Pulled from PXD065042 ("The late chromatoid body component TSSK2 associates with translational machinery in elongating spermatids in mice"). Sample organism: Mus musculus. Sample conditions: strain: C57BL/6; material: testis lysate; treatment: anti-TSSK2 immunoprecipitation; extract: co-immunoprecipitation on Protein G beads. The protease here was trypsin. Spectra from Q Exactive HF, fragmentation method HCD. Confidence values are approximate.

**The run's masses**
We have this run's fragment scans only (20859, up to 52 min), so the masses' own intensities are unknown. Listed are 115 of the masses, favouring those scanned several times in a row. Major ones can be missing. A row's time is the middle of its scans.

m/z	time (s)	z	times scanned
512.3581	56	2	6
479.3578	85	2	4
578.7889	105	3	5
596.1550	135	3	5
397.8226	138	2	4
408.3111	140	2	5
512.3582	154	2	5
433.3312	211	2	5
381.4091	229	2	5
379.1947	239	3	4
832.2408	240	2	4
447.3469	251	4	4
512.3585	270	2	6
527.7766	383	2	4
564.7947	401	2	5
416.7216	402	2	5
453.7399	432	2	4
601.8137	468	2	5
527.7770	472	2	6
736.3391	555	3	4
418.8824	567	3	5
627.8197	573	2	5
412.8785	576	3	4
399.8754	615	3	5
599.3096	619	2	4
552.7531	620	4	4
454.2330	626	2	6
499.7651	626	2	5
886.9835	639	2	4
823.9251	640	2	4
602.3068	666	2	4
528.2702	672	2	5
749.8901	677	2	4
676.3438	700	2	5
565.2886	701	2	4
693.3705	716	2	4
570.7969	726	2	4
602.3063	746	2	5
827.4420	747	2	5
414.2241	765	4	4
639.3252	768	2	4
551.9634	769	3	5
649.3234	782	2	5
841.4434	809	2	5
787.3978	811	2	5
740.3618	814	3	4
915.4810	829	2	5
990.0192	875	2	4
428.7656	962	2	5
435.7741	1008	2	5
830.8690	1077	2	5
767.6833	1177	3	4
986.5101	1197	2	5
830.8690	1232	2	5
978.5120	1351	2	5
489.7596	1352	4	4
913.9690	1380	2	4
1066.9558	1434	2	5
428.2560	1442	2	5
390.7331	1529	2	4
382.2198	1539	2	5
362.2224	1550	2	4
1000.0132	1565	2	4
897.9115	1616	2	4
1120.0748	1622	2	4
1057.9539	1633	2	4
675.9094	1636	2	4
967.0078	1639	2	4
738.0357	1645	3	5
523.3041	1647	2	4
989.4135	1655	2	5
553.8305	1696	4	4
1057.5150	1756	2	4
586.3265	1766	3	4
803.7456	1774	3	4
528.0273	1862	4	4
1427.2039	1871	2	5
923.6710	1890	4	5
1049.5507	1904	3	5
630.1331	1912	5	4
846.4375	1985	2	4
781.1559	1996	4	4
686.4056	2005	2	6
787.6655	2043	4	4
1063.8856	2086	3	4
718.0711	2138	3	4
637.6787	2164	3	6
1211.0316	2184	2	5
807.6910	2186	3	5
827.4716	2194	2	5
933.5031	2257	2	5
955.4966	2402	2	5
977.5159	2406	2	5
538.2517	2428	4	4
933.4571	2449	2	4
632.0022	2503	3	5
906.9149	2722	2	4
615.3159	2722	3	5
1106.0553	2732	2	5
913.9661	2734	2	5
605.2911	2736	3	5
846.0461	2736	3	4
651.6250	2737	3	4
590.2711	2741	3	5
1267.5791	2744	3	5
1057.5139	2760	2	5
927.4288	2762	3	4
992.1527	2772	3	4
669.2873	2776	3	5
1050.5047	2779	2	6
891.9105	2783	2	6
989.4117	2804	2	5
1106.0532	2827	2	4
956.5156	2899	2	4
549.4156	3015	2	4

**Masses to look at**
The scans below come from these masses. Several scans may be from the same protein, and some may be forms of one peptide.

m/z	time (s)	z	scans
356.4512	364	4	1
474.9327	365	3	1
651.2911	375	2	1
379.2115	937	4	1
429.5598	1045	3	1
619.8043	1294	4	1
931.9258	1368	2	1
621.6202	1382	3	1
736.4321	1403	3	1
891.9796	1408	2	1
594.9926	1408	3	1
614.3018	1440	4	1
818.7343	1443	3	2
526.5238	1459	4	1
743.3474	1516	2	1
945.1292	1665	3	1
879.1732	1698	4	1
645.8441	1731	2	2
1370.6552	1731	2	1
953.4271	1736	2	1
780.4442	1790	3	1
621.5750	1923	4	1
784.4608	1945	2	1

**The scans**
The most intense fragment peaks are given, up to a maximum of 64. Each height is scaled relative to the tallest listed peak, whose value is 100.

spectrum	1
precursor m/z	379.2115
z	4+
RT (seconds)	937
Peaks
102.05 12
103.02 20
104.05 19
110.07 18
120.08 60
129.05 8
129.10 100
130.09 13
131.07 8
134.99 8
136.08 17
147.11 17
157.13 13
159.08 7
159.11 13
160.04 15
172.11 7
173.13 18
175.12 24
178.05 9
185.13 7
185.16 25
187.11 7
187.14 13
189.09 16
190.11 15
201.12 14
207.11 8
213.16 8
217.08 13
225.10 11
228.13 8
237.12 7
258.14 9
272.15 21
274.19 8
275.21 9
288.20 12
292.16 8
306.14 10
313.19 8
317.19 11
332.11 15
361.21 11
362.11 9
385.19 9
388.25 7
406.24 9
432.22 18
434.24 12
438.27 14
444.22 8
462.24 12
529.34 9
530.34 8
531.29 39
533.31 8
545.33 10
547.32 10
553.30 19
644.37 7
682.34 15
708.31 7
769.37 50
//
Peaks accounted for: {"y1 +K": 147.11, "y2 +K": 275.21, "y3 +Y": 438.27, "y4 +D": 553.30, "y5 +E": 682.34, "y6 +S": 769.37, "y6^2+": 385.19, "b5": 533.31, "y1-18": 129.10, "y1-17": 130.09, "internal TGF": 306.14, "internal SED": 332.11, "internal KTGF": 434.24, "imm. E": 102.05, "imm. F": 120.08, "imm. Y": 136.08}
Best candidate: VKTGFLVSEDYKK, confident, 99%
From: Beta-gamma crystallin domain containing 3 (Crybg3, A0A338P6N4)

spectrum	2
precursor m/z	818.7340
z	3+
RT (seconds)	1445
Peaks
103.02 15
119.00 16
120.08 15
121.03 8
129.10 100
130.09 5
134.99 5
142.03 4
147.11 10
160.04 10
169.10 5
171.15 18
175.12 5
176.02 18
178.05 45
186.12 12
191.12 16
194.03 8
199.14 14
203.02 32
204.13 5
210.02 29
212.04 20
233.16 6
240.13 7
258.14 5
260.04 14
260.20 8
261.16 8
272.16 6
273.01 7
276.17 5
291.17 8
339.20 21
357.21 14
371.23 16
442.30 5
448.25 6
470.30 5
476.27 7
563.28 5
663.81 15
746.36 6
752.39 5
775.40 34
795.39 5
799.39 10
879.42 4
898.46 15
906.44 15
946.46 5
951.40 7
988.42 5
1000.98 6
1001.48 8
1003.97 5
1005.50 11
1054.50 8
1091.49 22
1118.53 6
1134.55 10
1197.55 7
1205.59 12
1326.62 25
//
Peaks accounted for: {"y1 +K": 147.11, "y2 +L": 260.20, "y4 +SE": 476.27, "y7 +PAM": 775.40, "y8 +M": 906.44, "y9 +V": 1005.50, "y10 +E": 1134.55, "y11 +A": 1205.59, "y14^2+ +IGK": 752.39, "y18^2+": 946.46, "y19^2+ +D": 1003.97, "y20^2+ +T": 1054.50, "y21^2+ +K": 1118.53, "b4": 448.25, "b5 +D": 563.28, "b9": 951.40, "y1-18": 129.10, "y1-17": 130.09, "y3-18": 371.23, "a2": 191.12, "imm. F": 120.08}
Best candidate: AFKTDSEGDIGKAEVMPAMSELK, confident, 99%
From: Beta-gamma crystallin domain containing 3 (Crybg3, A0A338P6N4)

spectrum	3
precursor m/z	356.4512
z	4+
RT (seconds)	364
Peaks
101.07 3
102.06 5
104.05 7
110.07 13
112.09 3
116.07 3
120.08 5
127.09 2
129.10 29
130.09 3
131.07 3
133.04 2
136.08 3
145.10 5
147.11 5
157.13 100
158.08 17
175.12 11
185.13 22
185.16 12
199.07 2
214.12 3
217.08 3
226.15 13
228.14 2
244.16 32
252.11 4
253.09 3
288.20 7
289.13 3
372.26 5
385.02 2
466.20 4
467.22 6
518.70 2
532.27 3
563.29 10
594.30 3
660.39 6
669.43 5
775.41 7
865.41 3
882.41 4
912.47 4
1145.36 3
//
Peaks accounted for: {"y1 +K": 147.11, "y2 +P": 244.16, "y3 +K": 372.26, "y5 +KC(cam)": 660.39, "y6 +D": 775.41, "y7 +H": 912.47, "y9^2+ +VN": 563.29, "b2 +IA": 185.13, "y1-18": 129.10, "y1-17": 130.09, "y2-18": 226.15, "a2": 157.13, "internal VN": 214.12, "internal NH": 252.11, "internal HD": 253.09, "internal KC(cam)": 289.13, "internal VNHD": 466.20, "imm. H": 110.07, "imm. C(cam)": 133.04}
Best candidate: IAIVNHDKC(cam)KPK, confident, 99%
From: ATP-binding cassette sub-family E member 1 (Abce1, P61222)

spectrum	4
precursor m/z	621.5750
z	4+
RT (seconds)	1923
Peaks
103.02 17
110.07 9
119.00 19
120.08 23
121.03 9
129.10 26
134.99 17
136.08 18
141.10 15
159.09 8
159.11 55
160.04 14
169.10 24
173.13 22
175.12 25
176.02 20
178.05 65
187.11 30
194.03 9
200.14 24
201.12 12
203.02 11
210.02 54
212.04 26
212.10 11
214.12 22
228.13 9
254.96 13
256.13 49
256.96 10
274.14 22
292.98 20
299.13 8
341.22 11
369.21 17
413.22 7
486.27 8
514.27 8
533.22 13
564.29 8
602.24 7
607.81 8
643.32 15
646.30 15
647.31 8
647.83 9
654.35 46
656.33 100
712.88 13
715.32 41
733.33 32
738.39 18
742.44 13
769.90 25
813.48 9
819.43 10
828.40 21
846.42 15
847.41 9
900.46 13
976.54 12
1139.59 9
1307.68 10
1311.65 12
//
Peaks accounted for: {"y1 +R": 175.12, "y3 +TH": 413.22, "y4 +T": 514.27, "y5 +E": 643.32, "y7 +EK": 900.46, "y9^2+ +NL": 564.29, "y10^2+ +S": 607.81, "y11 +P": 1311.65, "y11^2+": 656.33, "y12^2+ +L": 712.88, "y13^2+ +N": 769.90, "y14^2+ +V": 819.43, "b5": 533.22, "b6 +L": 646.30, "b7 +S": 733.33, "b8 +I": 846.42, "b7-18": 715.32, "b8-18": 828.40, "internal PSN": 299.13, "internal PFGAL": 486.27, "imm. H": 110.07, "imm. F": 120.08}
Best candidate: C(cam)PFGALSIVNLPSNLEKETTHR, confident, 99%
From: ATP-binding cassette sub-family E member 1 (Abce1, P61222)

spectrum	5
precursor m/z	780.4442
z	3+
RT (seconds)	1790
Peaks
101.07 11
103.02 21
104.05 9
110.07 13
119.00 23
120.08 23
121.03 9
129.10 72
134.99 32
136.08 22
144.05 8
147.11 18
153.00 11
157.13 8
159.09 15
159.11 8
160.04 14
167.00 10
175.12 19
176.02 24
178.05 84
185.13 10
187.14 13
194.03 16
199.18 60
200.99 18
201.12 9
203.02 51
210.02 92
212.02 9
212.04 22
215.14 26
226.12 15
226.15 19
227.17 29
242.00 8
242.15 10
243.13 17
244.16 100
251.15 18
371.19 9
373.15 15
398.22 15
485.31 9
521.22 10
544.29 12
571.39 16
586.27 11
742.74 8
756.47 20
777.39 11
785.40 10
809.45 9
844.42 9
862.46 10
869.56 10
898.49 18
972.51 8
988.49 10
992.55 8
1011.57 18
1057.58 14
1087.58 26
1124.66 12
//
Peaks accounted for: {"y1 +K": 147.11, "y2 +P": 244.16, "y4 +QI": 485.31, "y7 +YVD": 862.46, "y9 +PQ": 1087.58, "y9^2+": 544.29, "y17^2+": 992.55, "y19^3+ +LE": 742.74, "b2 +IL": 227.17, "b5 +EDD": 586.27, "b8 +LKA": 898.49, "b9 +I": 1011.57, "b10 +I": 1124.66, "y1-18": 129.10, "y2-18": 226.15, "y8-18": 972.51, "b7-18": 809.45, "a2": 199.18, "imm. Q": 101.07, "imm. Y": 136.08}
Best candidate: ILEDDLKAIIKPQYVDQIPK, confident, 99%
From: ATP-binding cassette sub-family E member 1 (Abce1, P61222)

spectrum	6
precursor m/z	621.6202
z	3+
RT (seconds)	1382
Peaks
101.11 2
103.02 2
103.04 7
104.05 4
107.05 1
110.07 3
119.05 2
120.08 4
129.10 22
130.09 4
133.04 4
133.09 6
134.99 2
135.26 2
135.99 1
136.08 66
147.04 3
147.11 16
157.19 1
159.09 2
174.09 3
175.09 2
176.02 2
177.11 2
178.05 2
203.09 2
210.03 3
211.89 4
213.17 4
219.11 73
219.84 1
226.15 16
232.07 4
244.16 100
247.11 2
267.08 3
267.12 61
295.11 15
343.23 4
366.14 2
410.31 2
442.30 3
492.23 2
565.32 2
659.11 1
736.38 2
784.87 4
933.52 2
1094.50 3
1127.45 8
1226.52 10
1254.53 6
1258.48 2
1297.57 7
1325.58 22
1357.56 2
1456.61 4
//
Peaks accounted for: {"y1 +K": 147.11, "y2 +P": 244.16, "y3 +V": 343.23, "y4 +V": 442.30, "y8": 933.52, "y13^2+": 784.87, "b2 +YM": 295.11, "b3 +A": 366.14, "y1-18": 129.10, "y1-17": 130.09, "y2-18": 226.15, "a2": 267.12, "internal MA-28": 175.09, "internal MA": 203.09, "internal AC(cam)": 232.07, "imm. K": 101.11, "imm. M": 104.05, "imm. C(cam)": 133.04, "imm. Y": 136.08}
Best candidate: YMAC(cam)C(cam)MLYRGDVVPK, confident, 99%
From: Tubulin alpha-3 chain (Tuba3a, P05214) (or a close relative)

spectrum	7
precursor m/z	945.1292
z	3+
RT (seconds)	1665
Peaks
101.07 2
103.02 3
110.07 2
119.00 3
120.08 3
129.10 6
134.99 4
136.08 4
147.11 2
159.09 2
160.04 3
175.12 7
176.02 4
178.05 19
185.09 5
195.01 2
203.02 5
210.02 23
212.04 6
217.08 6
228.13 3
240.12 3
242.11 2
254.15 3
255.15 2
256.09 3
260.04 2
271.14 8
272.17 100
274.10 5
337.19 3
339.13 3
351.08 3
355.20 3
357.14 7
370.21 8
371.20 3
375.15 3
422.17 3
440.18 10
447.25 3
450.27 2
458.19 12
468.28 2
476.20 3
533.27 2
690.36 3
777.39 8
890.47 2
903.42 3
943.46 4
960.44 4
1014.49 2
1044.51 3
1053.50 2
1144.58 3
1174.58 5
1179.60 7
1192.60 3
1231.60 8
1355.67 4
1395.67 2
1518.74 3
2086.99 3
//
Peaks accounted for: {"y1 +R": 175.12, "y2 +P": 272.17, "y10": 1174.58, "y11 +G": 1231.60, "y22^2+": 1179.60, "b2 +TN(deam)": 217.08, "b3 +G": 274.10, "b4 +T": 375.15, "b5 +T": 476.20, "y2-17": 255.15, "y19-17^2+": 1044.51, "b3-18": 256.09, "b4-18": 357.14, "b5-18": 458.19, "internal PGV": 254.15, "internal TPGV": 355.20, "internal PGVTI": 468.28, "imm. Q": 101.07, "imm. F": 120.08}
Best candidate: TN(deam)GTTPGVTIMQTDALGPAFENTKDPR, probable, 90%
From: Beta-gamma crystallin domain containing 3 (Crybg3, A0A338P6N4)

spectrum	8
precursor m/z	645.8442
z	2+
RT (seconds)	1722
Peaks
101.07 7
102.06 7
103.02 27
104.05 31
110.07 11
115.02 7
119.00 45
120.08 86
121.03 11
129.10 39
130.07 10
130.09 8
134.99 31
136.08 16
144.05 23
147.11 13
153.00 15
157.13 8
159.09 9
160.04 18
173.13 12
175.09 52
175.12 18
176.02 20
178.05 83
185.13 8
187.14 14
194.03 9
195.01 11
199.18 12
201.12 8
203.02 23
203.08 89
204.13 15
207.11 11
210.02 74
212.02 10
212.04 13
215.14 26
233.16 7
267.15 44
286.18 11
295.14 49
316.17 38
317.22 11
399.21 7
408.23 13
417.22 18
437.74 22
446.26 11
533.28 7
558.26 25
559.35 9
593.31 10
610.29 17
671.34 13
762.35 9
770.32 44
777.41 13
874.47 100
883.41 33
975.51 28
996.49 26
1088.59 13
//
Peaks accounted for: {"y1 +K": 147.11, "y2 +G": 204.13, "y3 +I": 317.22, "y4 +E": 446.26, "y5 +L": 559.35, "y7 +SM": 777.41, "y8 +P": 874.47, "y8^2+": 437.74, "y9 +T": 975.51, "y10 +L": 1088.59, "b2 +MA": 203.08, "b3 +L": 316.17, "b4 +T": 417.22, "y1-18": 129.10, "y1-17": 130.09, "b4-18": 399.21, "a2": 175.09, "internal ALT": 286.18, "internal PSMLE": 558.26, "internal PSMLEI": 671.34, "imm. E": 102.06, "imm. M": 104.05}
Best candidate: MALTPSMLEIGK, confident, 99%
From: Beta-gamma crystallin domain containing 3 (Crybg3, A0A338P6N4)

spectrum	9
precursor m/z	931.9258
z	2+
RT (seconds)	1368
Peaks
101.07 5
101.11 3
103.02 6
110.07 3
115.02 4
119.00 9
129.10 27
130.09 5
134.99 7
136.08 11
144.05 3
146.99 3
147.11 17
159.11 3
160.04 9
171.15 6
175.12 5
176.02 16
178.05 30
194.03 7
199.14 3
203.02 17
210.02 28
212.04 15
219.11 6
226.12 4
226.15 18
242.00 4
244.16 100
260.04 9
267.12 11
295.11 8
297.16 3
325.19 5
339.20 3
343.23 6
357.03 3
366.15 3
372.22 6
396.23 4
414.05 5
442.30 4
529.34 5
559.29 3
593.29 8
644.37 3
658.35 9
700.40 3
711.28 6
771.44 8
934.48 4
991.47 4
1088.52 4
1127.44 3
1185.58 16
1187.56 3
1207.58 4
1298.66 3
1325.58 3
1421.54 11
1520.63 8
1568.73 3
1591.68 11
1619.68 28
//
The same neutral mass as scan 6, at another charge and at about the same time. Shared peaks include that scan's b2, b3, y1, y2, y3 and y4.
Peaks accounted for: {"y1 +K": 147.11, "y2 +P": 244.16, "y3 +V": 343.23, "y4 +V": 442.30, "y13": 1568.73, "b2 +YM": 295.11, "b3 +A": 366.15, "b11": 1421.54, "b11^2+": 711.28, "b12 +V": 1520.63, "b13 +V": 1619.68, "y1-18": 129.10, "y1-17": 130.09, "y2-18": 226.15, "a2": 267.12, "a13": 1591.68, "imm. K": 101.11, "imm. Y": 136.08}
Best candidate: YMAC(cam)C(cam)MLYRGDVVPK, probable, 90%
From: Tubulin alpha-3 chain (Tuba3a, P05214) (or a close relative)

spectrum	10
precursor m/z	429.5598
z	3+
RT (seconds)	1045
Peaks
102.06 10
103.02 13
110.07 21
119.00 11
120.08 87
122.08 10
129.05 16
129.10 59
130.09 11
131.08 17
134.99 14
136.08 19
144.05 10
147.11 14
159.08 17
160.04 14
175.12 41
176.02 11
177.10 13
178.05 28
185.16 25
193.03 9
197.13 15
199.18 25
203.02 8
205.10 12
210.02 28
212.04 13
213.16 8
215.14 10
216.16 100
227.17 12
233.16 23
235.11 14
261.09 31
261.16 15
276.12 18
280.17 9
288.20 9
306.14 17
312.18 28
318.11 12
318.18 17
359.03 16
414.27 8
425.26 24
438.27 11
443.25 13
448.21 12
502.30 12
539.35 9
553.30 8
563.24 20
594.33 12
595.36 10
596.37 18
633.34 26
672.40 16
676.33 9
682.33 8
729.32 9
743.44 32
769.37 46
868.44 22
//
Against scan 1, this peptide measures about 227.16 Da lighter. Recurring here: that scan's y1, y3, y4, y5 and y6. Shifted by that mass: that scan's b5 to 306.14 (b3 here).
Peaks accounted for: {"y1 +K": 147.11, "y3 +YK": 438.27, "y4 +D": 553.30, "y5 +E": 682.33, "y6 +S": 769.37, "y7 +V": 868.44, "b2 +TG": 159.08, "b3 +F": 306.14, "y1-18": 129.10, "y1-17": 130.09, "a2": 131.08, "internal GFL": 318.18, "imm. E": 102.06, "imm. F": 120.08, "imm. Y": 136.08}
Best candidate: TGFLVSEDYKK, confident, 99%
From: Beta-gamma crystallin domain containing 3 (Crybg3, A0A338P6N4)

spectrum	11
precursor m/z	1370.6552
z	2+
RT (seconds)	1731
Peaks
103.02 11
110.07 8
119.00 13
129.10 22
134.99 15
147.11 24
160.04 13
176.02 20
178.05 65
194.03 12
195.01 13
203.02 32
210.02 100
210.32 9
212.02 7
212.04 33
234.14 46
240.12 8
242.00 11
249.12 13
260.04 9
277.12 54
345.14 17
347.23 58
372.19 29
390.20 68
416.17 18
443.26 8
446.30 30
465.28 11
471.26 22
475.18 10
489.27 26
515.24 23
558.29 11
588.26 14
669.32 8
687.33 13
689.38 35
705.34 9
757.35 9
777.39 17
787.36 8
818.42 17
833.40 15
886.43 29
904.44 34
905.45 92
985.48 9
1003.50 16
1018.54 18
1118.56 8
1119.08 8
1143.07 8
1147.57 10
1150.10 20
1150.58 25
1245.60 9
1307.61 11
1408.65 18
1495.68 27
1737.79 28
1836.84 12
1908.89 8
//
Peaks accounted for: {"y1 +K": 147.11, "y2 +S": 234.14, "y3 +L": 347.23, "y4 +V": 446.30, "y6 +NE": 689.38, "y7 +E": 818.42, "y8 +S": 905.45, "y9 +I": 1018.54, "y10 +E": 1147.57, "y11 +C(cam)": 1307.61, "y12 +T": 1408.65, "y13 +S": 1495.68, "y15 +NQ": 1737.79, "y16 +V": 1836.84, "b2 +EF": 277.12, "b3 +L": 390.20, "b4 +V": 489.27, "b6 +SE": 705.34, "b7 +Q": 833.40, "b8 +A": 904.44, "b9 +V": 1003.50, "b11 +NQ": 1245.60, "y1-18": 129.10, "b3-18": 372.19, "b4-18": 471.26, "b5-18": 558.29, "b6-18": 687.33, "b8-18": 886.43, "b9-18": 985.48, "a2": 249.12, "internal SEQ": 345.14, "internal SEQA": 416.17}
Best candidate: EFLVSEQAVNQSTC(cam)EISENEVLSK, confident, 99%
From: Beta-gamma crystallin domain containing 3 (Crybg3, A0A338P6N4)

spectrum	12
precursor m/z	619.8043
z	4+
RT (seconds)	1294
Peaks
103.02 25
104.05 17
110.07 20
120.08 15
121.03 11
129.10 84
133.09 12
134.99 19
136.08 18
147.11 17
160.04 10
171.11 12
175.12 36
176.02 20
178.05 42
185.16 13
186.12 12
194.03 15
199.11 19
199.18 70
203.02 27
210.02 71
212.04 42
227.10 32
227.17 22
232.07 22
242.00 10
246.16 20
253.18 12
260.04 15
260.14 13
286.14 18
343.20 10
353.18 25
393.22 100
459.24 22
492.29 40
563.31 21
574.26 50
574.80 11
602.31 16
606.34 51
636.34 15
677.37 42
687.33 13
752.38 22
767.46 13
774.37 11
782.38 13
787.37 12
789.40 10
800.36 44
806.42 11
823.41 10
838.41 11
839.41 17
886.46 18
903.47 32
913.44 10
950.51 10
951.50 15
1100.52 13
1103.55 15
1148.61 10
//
Peaks accounted for: {"y1 +R": 175.12, "y2 +A": 246.16, "y3 +F": 393.22, "y4 +V": 492.29, "y5 +N": 606.34, "y6 +A": 677.37, "y7 +E": 806.42, "y8 +P": 903.47, "y10 +AE": 1103.55, "y14^2+": 782.38, "b2 +AC(cam)": 232.07, "b4 +KV": 459.24, "b5 +D": 574.26, "b7 +PE": 800.36, "b8 +L": 913.44, "b12^2+": 687.33, "b14^2+ +AE": 787.37, "internal KVD": 343.20, "imm. M": 104.05, "imm. F": 120.08}
Best candidate: AC(cam)KVDPELNSMKAEPEANVFAR, confident, 99%
From: Beta-gamma crystallin domain containing 3 (Crybg3, A0A338P6N4)

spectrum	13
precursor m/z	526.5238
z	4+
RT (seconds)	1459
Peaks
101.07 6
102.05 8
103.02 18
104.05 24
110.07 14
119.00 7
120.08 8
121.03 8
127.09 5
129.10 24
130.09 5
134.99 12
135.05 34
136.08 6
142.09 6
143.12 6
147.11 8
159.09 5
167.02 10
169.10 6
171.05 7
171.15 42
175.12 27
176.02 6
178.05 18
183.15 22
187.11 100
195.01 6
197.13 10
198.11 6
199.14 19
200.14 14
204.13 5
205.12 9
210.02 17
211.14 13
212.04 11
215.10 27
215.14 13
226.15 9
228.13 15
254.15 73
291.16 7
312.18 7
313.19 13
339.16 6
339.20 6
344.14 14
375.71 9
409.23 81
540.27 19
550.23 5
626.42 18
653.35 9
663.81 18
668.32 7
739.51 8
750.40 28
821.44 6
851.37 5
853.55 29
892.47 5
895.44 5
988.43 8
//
Peaks accounted for: {"y1 +R": 175.12, "y2 +H": 312.18, "y3 +P": 409.23, "y3^2+": 205.12, "y4 +M": 540.27, "y5 +L": 653.35, "y6 +P": 750.40, "y6^2+": 375.71, "y7 +A": 821.44, "y8 +A": 892.47, "b2 +DV": 215.10, "b3 +E": 344.14, "a2": 187.11, "imm. E": 102.05, "imm. M": 104.05, "imm. H": 110.07}
Best candidate: DVELNIMKHEAAPLMPHR as its M+2 isotope, confident, 98%
From: Beta-gamma crystallin domain containing 3 (Crybg3, A0A338P6N4)

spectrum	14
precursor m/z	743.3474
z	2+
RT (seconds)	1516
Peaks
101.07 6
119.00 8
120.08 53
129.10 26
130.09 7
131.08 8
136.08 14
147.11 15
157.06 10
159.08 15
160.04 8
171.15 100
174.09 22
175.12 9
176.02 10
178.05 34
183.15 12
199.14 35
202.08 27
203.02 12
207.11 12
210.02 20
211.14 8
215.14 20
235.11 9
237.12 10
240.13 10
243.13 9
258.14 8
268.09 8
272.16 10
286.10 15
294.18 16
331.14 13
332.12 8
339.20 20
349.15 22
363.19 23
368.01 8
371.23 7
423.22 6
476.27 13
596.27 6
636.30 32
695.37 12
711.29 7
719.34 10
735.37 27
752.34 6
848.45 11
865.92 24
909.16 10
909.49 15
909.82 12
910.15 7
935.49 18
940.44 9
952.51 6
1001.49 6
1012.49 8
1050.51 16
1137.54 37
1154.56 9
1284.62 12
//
Peaks accounted for: {"y1 +K": 147.11, "y3 +SE": 363.19, "y4 +I": 476.27, "y5 +C(cam)": 636.30, "y6 +V": 735.37, "y7 +L": 848.45, "y8 +S": 935.49, "y9 +D": 1050.51, "y10 +S": 1137.54, "y11 +F": 1284.62, "b2 +NS": 202.08, "b3 +F": 349.15, "y1-18": 129.10, "y1-17": 130.09, "y2-18": 258.14, "b3-18": 331.14, "b3-17": 332.12, "a2": 174.09, "imm. F": 120.08}
Best candidate: NSFSDSLVC(cam)ISEK, confident, 99%
From: Beta-gamma crystallin domain containing 3 (Crybg3, A0A338P6N4)

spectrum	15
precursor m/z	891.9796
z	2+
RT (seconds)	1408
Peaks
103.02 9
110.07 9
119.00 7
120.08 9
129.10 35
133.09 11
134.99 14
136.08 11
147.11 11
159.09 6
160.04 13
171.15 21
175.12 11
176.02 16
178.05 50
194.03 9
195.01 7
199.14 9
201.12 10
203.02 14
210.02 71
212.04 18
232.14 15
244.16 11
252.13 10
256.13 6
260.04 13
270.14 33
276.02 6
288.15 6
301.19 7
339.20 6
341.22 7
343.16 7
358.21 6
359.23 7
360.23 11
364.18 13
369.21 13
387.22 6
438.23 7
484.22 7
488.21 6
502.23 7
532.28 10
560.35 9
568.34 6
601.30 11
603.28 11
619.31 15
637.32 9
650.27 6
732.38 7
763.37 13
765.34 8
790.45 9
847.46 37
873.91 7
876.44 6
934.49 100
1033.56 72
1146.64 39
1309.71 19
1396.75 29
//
Peaks accounted for: {"y1 +R": 175.12, "y2 +G": 232.14, "y3 +K": 360.23, "y5 +SI": 560.35, "y8 +GTE": 847.46, "y9 +S": 934.49, "y10 +V": 1033.56, "y11 +L": 1146.64, "y12 +Y": 1309.71, "y13 +S": 1396.75, "b2 +LS": 201.12, "b3 +S": 288.15, "b4 +V": 387.22, "b6 +SY": 637.32, "b3-18": 270.14, "b4-18": 369.21, "b6-18": 619.31, "b7-18": 732.38, "a4": 359.23, "internal SYL": 364.18, "imm. Y": 136.08}
Best candidate: LSSVSYLVSGTESIKGR, confident, 99%
From: Beta-gamma crystallin domain containing 3 (Crybg3, A0A338P6N4)

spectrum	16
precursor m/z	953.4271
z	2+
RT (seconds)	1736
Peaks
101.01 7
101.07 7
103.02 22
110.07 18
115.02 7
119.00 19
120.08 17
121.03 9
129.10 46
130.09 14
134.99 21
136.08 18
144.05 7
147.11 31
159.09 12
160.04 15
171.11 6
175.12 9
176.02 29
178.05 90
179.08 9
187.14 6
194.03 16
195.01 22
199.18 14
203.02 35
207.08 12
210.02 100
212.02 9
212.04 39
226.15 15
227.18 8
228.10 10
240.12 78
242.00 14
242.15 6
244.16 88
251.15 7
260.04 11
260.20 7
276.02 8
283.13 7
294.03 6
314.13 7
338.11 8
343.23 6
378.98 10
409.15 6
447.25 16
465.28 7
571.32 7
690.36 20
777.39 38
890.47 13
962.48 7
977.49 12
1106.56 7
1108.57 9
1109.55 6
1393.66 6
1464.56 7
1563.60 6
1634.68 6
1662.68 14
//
Relative to scan 6, the neutral mass is about 43.00 Da heavier. Shared peaks include that scan's y1, y2 and y3. Moved by the same mass: scan 6's b2 to 338.11, b3 to 409.15.
Peaks accounted for: {"y1 +K": 147.11, "y2 +P": 244.16, "y3 +V": 343.23, "b1 +(carb)-Y": 207.08, "b2 +M": 338.11, "b3 +A": 409.15, "b11": 1464.56, "b13 +VV": 1662.68, "y1-18": 129.10, "y1-17": 130.09, "y2-18": 226.15, "a1": 179.08, "a13": 1634.68, "imm. Y": 136.08}
Best candidate: (carb)-YMAC(cam)C(cam)MLYRGDVVPK, probable, 90%
From: Tubulin alpha-3 chain (Tuba3a, P05214) (or a close relative)

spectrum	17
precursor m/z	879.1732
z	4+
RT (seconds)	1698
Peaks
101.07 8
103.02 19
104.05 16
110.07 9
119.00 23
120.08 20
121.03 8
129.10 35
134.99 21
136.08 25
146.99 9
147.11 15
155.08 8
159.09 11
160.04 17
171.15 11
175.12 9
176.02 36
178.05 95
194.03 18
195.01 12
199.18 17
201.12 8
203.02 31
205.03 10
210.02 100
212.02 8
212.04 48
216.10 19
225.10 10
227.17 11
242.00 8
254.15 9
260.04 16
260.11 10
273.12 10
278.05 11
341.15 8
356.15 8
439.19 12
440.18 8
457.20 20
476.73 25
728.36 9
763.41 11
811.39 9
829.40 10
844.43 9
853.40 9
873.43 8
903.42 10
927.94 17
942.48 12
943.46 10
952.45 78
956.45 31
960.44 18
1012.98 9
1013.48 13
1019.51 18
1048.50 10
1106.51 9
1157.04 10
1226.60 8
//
Peaks accounted for: {"y1 +K": 147.11, "y7": 952.45, "y7^2+": 476.73, "y15^2+": 927.94, "y16^2+ +G": 956.45, "y17^2+ +L": 1012.98, "y18^2+ +A": 1048.50, "y27^3+": 1013.48, "b2 +TN": 216.10, "b3 +G": 273.12, "b8": 728.36, "b9 +T": 829.40, "b10 +I": 942.48, "y1-18": 129.10, "y5-18^2+": 341.15, "b4-18": 356.15, "b5-18": 457.20, "b9-18": 811.39, "internal PGV": 254.15, "imm. Q": 101.07, "imm. M": 104.05, "imm. F": 120.08, "imm. Y": 136.08}
Best candidate: TNGTTPGVTIMQTDALGPAFENTKDPREYMEK as its M+1 isotope, probable, 90%
From: Beta-gamma crystallin domain containing 3 (Crybg3, A0A338P6N4)

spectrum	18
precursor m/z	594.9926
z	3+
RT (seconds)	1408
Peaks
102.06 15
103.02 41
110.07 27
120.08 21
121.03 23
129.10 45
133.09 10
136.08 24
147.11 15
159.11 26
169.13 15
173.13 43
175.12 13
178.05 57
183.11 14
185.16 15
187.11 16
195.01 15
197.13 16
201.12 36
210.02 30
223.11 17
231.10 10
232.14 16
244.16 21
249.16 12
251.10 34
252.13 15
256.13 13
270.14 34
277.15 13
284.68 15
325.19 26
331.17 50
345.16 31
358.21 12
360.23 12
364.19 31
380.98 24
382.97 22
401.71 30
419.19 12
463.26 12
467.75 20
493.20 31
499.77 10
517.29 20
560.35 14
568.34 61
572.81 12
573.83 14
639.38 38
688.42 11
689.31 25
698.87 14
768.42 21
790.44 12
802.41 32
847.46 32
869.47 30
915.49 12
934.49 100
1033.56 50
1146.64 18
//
Same neutral mass as scan 15, in a different charge state and at about the same time. Shared peaks include that scan's y1, y2, y3, y5, y8, y9, y10 and y11.
Peaks accounted for: {"y1 +R": 175.12, "y2 +G": 232.14, "y3 +K": 360.23, "y5 +SI": 560.35, "y7 +TE": 790.44, "y8 +G": 847.46, "y9 +S": 934.49, "y9^2+": 467.75, "y10 +V": 1033.56, "y10^2+": 517.29, "y11 +L": 1146.64, "y11^2+": 573.83, "y13^2+ +SY": 698.87, "b2 +LS": 201.12, "b2-18": 183.11, "b3-18": 270.14, "a2": 173.13, "internal SYL": 364.19, "internal VSYL": 463.26, "imm. E": 102.06, "imm. Y": 136.08}
Best candidate: LSSVSYLVSGTESIKGR, confident, 99%
From: Beta-gamma crystallin domain containing 3 (Crybg3, A0A338P6N4)

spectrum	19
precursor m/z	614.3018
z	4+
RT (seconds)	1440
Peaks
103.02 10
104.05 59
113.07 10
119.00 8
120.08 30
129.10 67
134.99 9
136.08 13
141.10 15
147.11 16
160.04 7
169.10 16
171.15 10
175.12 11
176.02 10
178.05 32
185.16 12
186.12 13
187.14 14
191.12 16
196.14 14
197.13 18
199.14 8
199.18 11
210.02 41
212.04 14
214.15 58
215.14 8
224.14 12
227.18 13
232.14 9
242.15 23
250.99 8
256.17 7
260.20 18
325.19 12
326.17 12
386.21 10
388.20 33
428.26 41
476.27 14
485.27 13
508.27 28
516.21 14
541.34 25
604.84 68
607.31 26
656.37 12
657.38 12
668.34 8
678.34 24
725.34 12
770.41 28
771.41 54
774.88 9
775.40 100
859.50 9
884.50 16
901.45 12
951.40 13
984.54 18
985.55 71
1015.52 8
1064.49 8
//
Same neutral mass as scan 2, in a different charge state and at about the same time. Shared peaks include scan 2's b9, y1, y2, y4 and y7.
Peaks accounted for: {"y1 +K": 147.11, "y2 +L": 260.20, "y4 +SE": 476.27, "y5 +M": 607.31, "y6 +A": 678.34, "y7 +P": 775.40, "y7^2+": 388.20, "b9": 951.40, "b10 +I": 1064.49, "b14^2+": 725.34, "b15^2+ +V": 774.88, "y1-18": 129.10, "a2": 191.12, "internal PAMSE": 516.21, "imm. M": 104.05, "imm. F": 120.08}
Best candidate: AFKTDSEGDIGKAEVMPAMSELK, probable, 90%
From: Beta-gamma crystallin domain containing 3 (Crybg3, A0A338P6N4)

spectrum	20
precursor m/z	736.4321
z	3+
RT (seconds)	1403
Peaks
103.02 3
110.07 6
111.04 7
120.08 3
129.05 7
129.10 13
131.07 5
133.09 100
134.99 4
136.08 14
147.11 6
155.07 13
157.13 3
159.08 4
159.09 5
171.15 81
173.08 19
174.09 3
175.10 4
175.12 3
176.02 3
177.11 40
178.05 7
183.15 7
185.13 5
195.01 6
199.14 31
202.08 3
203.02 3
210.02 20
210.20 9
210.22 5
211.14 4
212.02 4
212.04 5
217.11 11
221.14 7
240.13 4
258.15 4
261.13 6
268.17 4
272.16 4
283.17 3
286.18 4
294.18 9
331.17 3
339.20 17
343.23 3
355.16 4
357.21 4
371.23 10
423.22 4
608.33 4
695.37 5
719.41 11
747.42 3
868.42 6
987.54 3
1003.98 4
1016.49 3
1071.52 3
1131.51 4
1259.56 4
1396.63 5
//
Peaks accounted for: none made
Best candidate: not identified

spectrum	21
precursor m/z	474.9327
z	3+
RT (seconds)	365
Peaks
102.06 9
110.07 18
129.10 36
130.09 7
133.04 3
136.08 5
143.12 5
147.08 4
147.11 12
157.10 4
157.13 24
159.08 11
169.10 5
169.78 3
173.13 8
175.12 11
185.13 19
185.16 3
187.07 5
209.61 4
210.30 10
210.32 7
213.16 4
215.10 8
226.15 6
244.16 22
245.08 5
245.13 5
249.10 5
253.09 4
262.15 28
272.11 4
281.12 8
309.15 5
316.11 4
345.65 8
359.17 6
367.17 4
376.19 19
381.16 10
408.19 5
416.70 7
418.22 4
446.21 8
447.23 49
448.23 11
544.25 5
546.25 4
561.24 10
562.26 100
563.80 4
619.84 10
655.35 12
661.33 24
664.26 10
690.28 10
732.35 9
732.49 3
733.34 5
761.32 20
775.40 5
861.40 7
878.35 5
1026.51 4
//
The same neutral mass as scan 3, at another charge and at about the same time. Shared peaks include that scan's b2, y1 and y2.
Peaks accounted for: {"y1 +K": 147.11, "y2 +P": 244.16, "y8": 1026.51, "y10^2+ +IV": 619.84, "y11^2+ +A": 655.35, "b2 +IA": 185.13, "y1-18": 129.10, "y1-17": 130.09, "y2-18": 226.15, "y7-17^2+": 448.23, "a2": 157.13, "imm. H": 110.07, "imm. C(cam)": 133.04}
Best candidate: IAIVNHDKC(cam)KPK, confident, 99%
From: ATP-binding cassette sub-family E member 1 (Abce1, P61222)

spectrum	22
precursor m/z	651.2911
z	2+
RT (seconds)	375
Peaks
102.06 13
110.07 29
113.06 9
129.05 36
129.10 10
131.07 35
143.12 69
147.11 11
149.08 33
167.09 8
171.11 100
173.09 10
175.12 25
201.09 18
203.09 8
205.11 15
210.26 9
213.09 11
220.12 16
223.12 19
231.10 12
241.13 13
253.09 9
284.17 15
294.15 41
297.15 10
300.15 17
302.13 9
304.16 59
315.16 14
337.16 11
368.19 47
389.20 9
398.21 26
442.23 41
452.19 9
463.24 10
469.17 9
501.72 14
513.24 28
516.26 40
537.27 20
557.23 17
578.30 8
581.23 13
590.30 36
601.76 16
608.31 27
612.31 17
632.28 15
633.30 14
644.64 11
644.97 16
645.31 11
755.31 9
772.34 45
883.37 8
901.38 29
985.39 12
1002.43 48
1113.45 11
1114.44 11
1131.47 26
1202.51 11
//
Peaks accounted for: {"y1 +K": 147.11, "y2 +H": 284.17, "y3 +N": 398.21, "y4 +D": 513.24, "y5 +V": 612.31, "y6 +C(cam)": 772.34, "y7 +E": 901.38, "y8 +T": 1002.43, "y8^2+": 501.72, "y9 +E": 1131.47, "y10 +A": 1202.51, "y10^2+": 601.76, "b2 +VA": 171.11, "b3 +E": 300.15, "y1-18": 129.10, "y6-17": 755.31, "y7-18": 883.37, "y9-17": 1114.44, "y9-18^2+": 557.23, "a2": 143.12, "internal AE-28": 173.09, "internal AE": 201.09, "internal ET-18": 213.09, "internal ET": 231.10, "internal AET": 302.13, "imm. E": 102.06, "imm. H": 110.07}
Best candidate: VAETEC(cam)VDNHK, confident, 99%
From: Beta-gamma crystallin domain containing 3 (Crybg3, A0A338P6N4)

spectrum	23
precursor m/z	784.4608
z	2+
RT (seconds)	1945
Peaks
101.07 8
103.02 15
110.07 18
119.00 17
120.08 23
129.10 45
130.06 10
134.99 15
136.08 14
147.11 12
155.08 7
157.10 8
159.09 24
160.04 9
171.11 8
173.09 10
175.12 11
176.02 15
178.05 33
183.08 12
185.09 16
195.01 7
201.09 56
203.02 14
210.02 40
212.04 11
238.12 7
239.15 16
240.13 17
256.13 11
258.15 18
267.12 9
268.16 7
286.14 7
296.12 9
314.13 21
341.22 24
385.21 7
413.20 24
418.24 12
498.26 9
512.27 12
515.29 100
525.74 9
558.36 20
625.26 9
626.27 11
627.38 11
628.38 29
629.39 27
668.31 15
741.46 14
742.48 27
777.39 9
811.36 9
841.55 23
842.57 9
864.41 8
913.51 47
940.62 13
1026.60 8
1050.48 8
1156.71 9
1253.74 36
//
Peaks accounted for: {"y1 +K": 147.11, "y5": 558.36, "y6 +A": 629.39, "y7 +L": 742.48, "y8 +V": 841.55, "y9 +V": 940.62, "y12 +PSE": 1253.74, "y12^2+": 627.38, "b2 +EA": 201.09, "y1-18": 129.10, "b2-18": 183.08, "a2": 173.09, "internal PSE-18": 296.12, "internal PSE": 314.13, "internal VLAG": 341.22, "internal PSEV": 413.20, "imm. Q": 101.07}
Best candidate: EAIPSEVVLAGIQLK as its M+1 isotope, confident, 99%
From: Beta-gamma crystallin domain containing 3 (Crybg3, A0A338P6N4)

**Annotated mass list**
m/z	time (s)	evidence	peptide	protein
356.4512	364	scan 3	IAIVNHDKC(cam)KPK	Abce1
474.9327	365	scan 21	IAIVNHDKC(cam)KPK	Abce1
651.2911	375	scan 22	VAETEC(cam)VDNHK	Crybg3
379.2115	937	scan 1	VKTGFLVSEDYKK	Crybg3
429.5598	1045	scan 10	TGFLVSEDYKK	Crybg3
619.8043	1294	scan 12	AC(cam)KVDPELNSMKAEPEANVFAR	Crybg3
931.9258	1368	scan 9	YMAC(cam)C(cam)MLYRGDVVPK	Tuba3a (or a close relative)
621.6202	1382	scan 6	YMAC(cam)C(cam)MLYRGDVVPK	Tuba3a (or a close relative)
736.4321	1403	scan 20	unknown	-
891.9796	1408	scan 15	LSSVSYLVSGTESIKGR	Crybg3
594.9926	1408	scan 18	LSSVSYLVSGTESIKGR	Crybg3
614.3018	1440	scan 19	AFKTDSEGDIGKAEVMPAMSELK	Crybg3
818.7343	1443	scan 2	AFKTDSEGDIGKAEVMPAMSELK	Crybg3
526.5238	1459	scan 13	DVELNIMKHEAAPLMPHR as its M+2 isotope	Crybg3
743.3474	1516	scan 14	NSFSDSLVC(cam)ISEK	Crybg3
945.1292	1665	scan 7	TN(deam)GTTPGVTIMQTDALGPAFENTKDPR	Crybg3
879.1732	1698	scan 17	TNGTTPGVTIMQTDALGPAFENTKDPREYMEK as its M+1 isotope	Crybg3
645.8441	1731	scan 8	MALTPSMLEIGK	Crybg3
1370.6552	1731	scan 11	EFLVSEQAVNQSTC(cam)EISENEVLSK	Crybg3
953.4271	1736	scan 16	(carb)-YMAC(cam)C(cam)MLYRGDVVPK	Tuba3a (or a close relative)
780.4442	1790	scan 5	ILEDDLKAIIKPQYVDQIPK	Abce1
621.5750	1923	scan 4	C(cam)PFGALSIVNLPSNLEKETTHR	Abce1
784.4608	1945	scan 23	EAIPSEVVLAGIQLK as its M+1 isotope	Crybg3

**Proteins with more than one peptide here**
- Scans 1, 2, 7, 8, 10, 11, 12, 13, 14, 15, 17, 18, 19, 22 and 23: 13 peptides of Beta-gamma crystallin domain containing 3 (Crybg3, A0A338P6N4). These scans cover residues 1223-1237, 1338-1378, 1422-1445, 1475-1487, 1518-1529, 1534-1551, 1554-1575, 1602-1624 and 1854-1885 of its 2952 residues.
- Scans 3, 4, 5 and 21: 3 peptides of ATP-binding cassette sub-family E member 1 (Abce1, P61222). These scans cover residues 8-19, 65-86 and 159-178 of its 599 residues.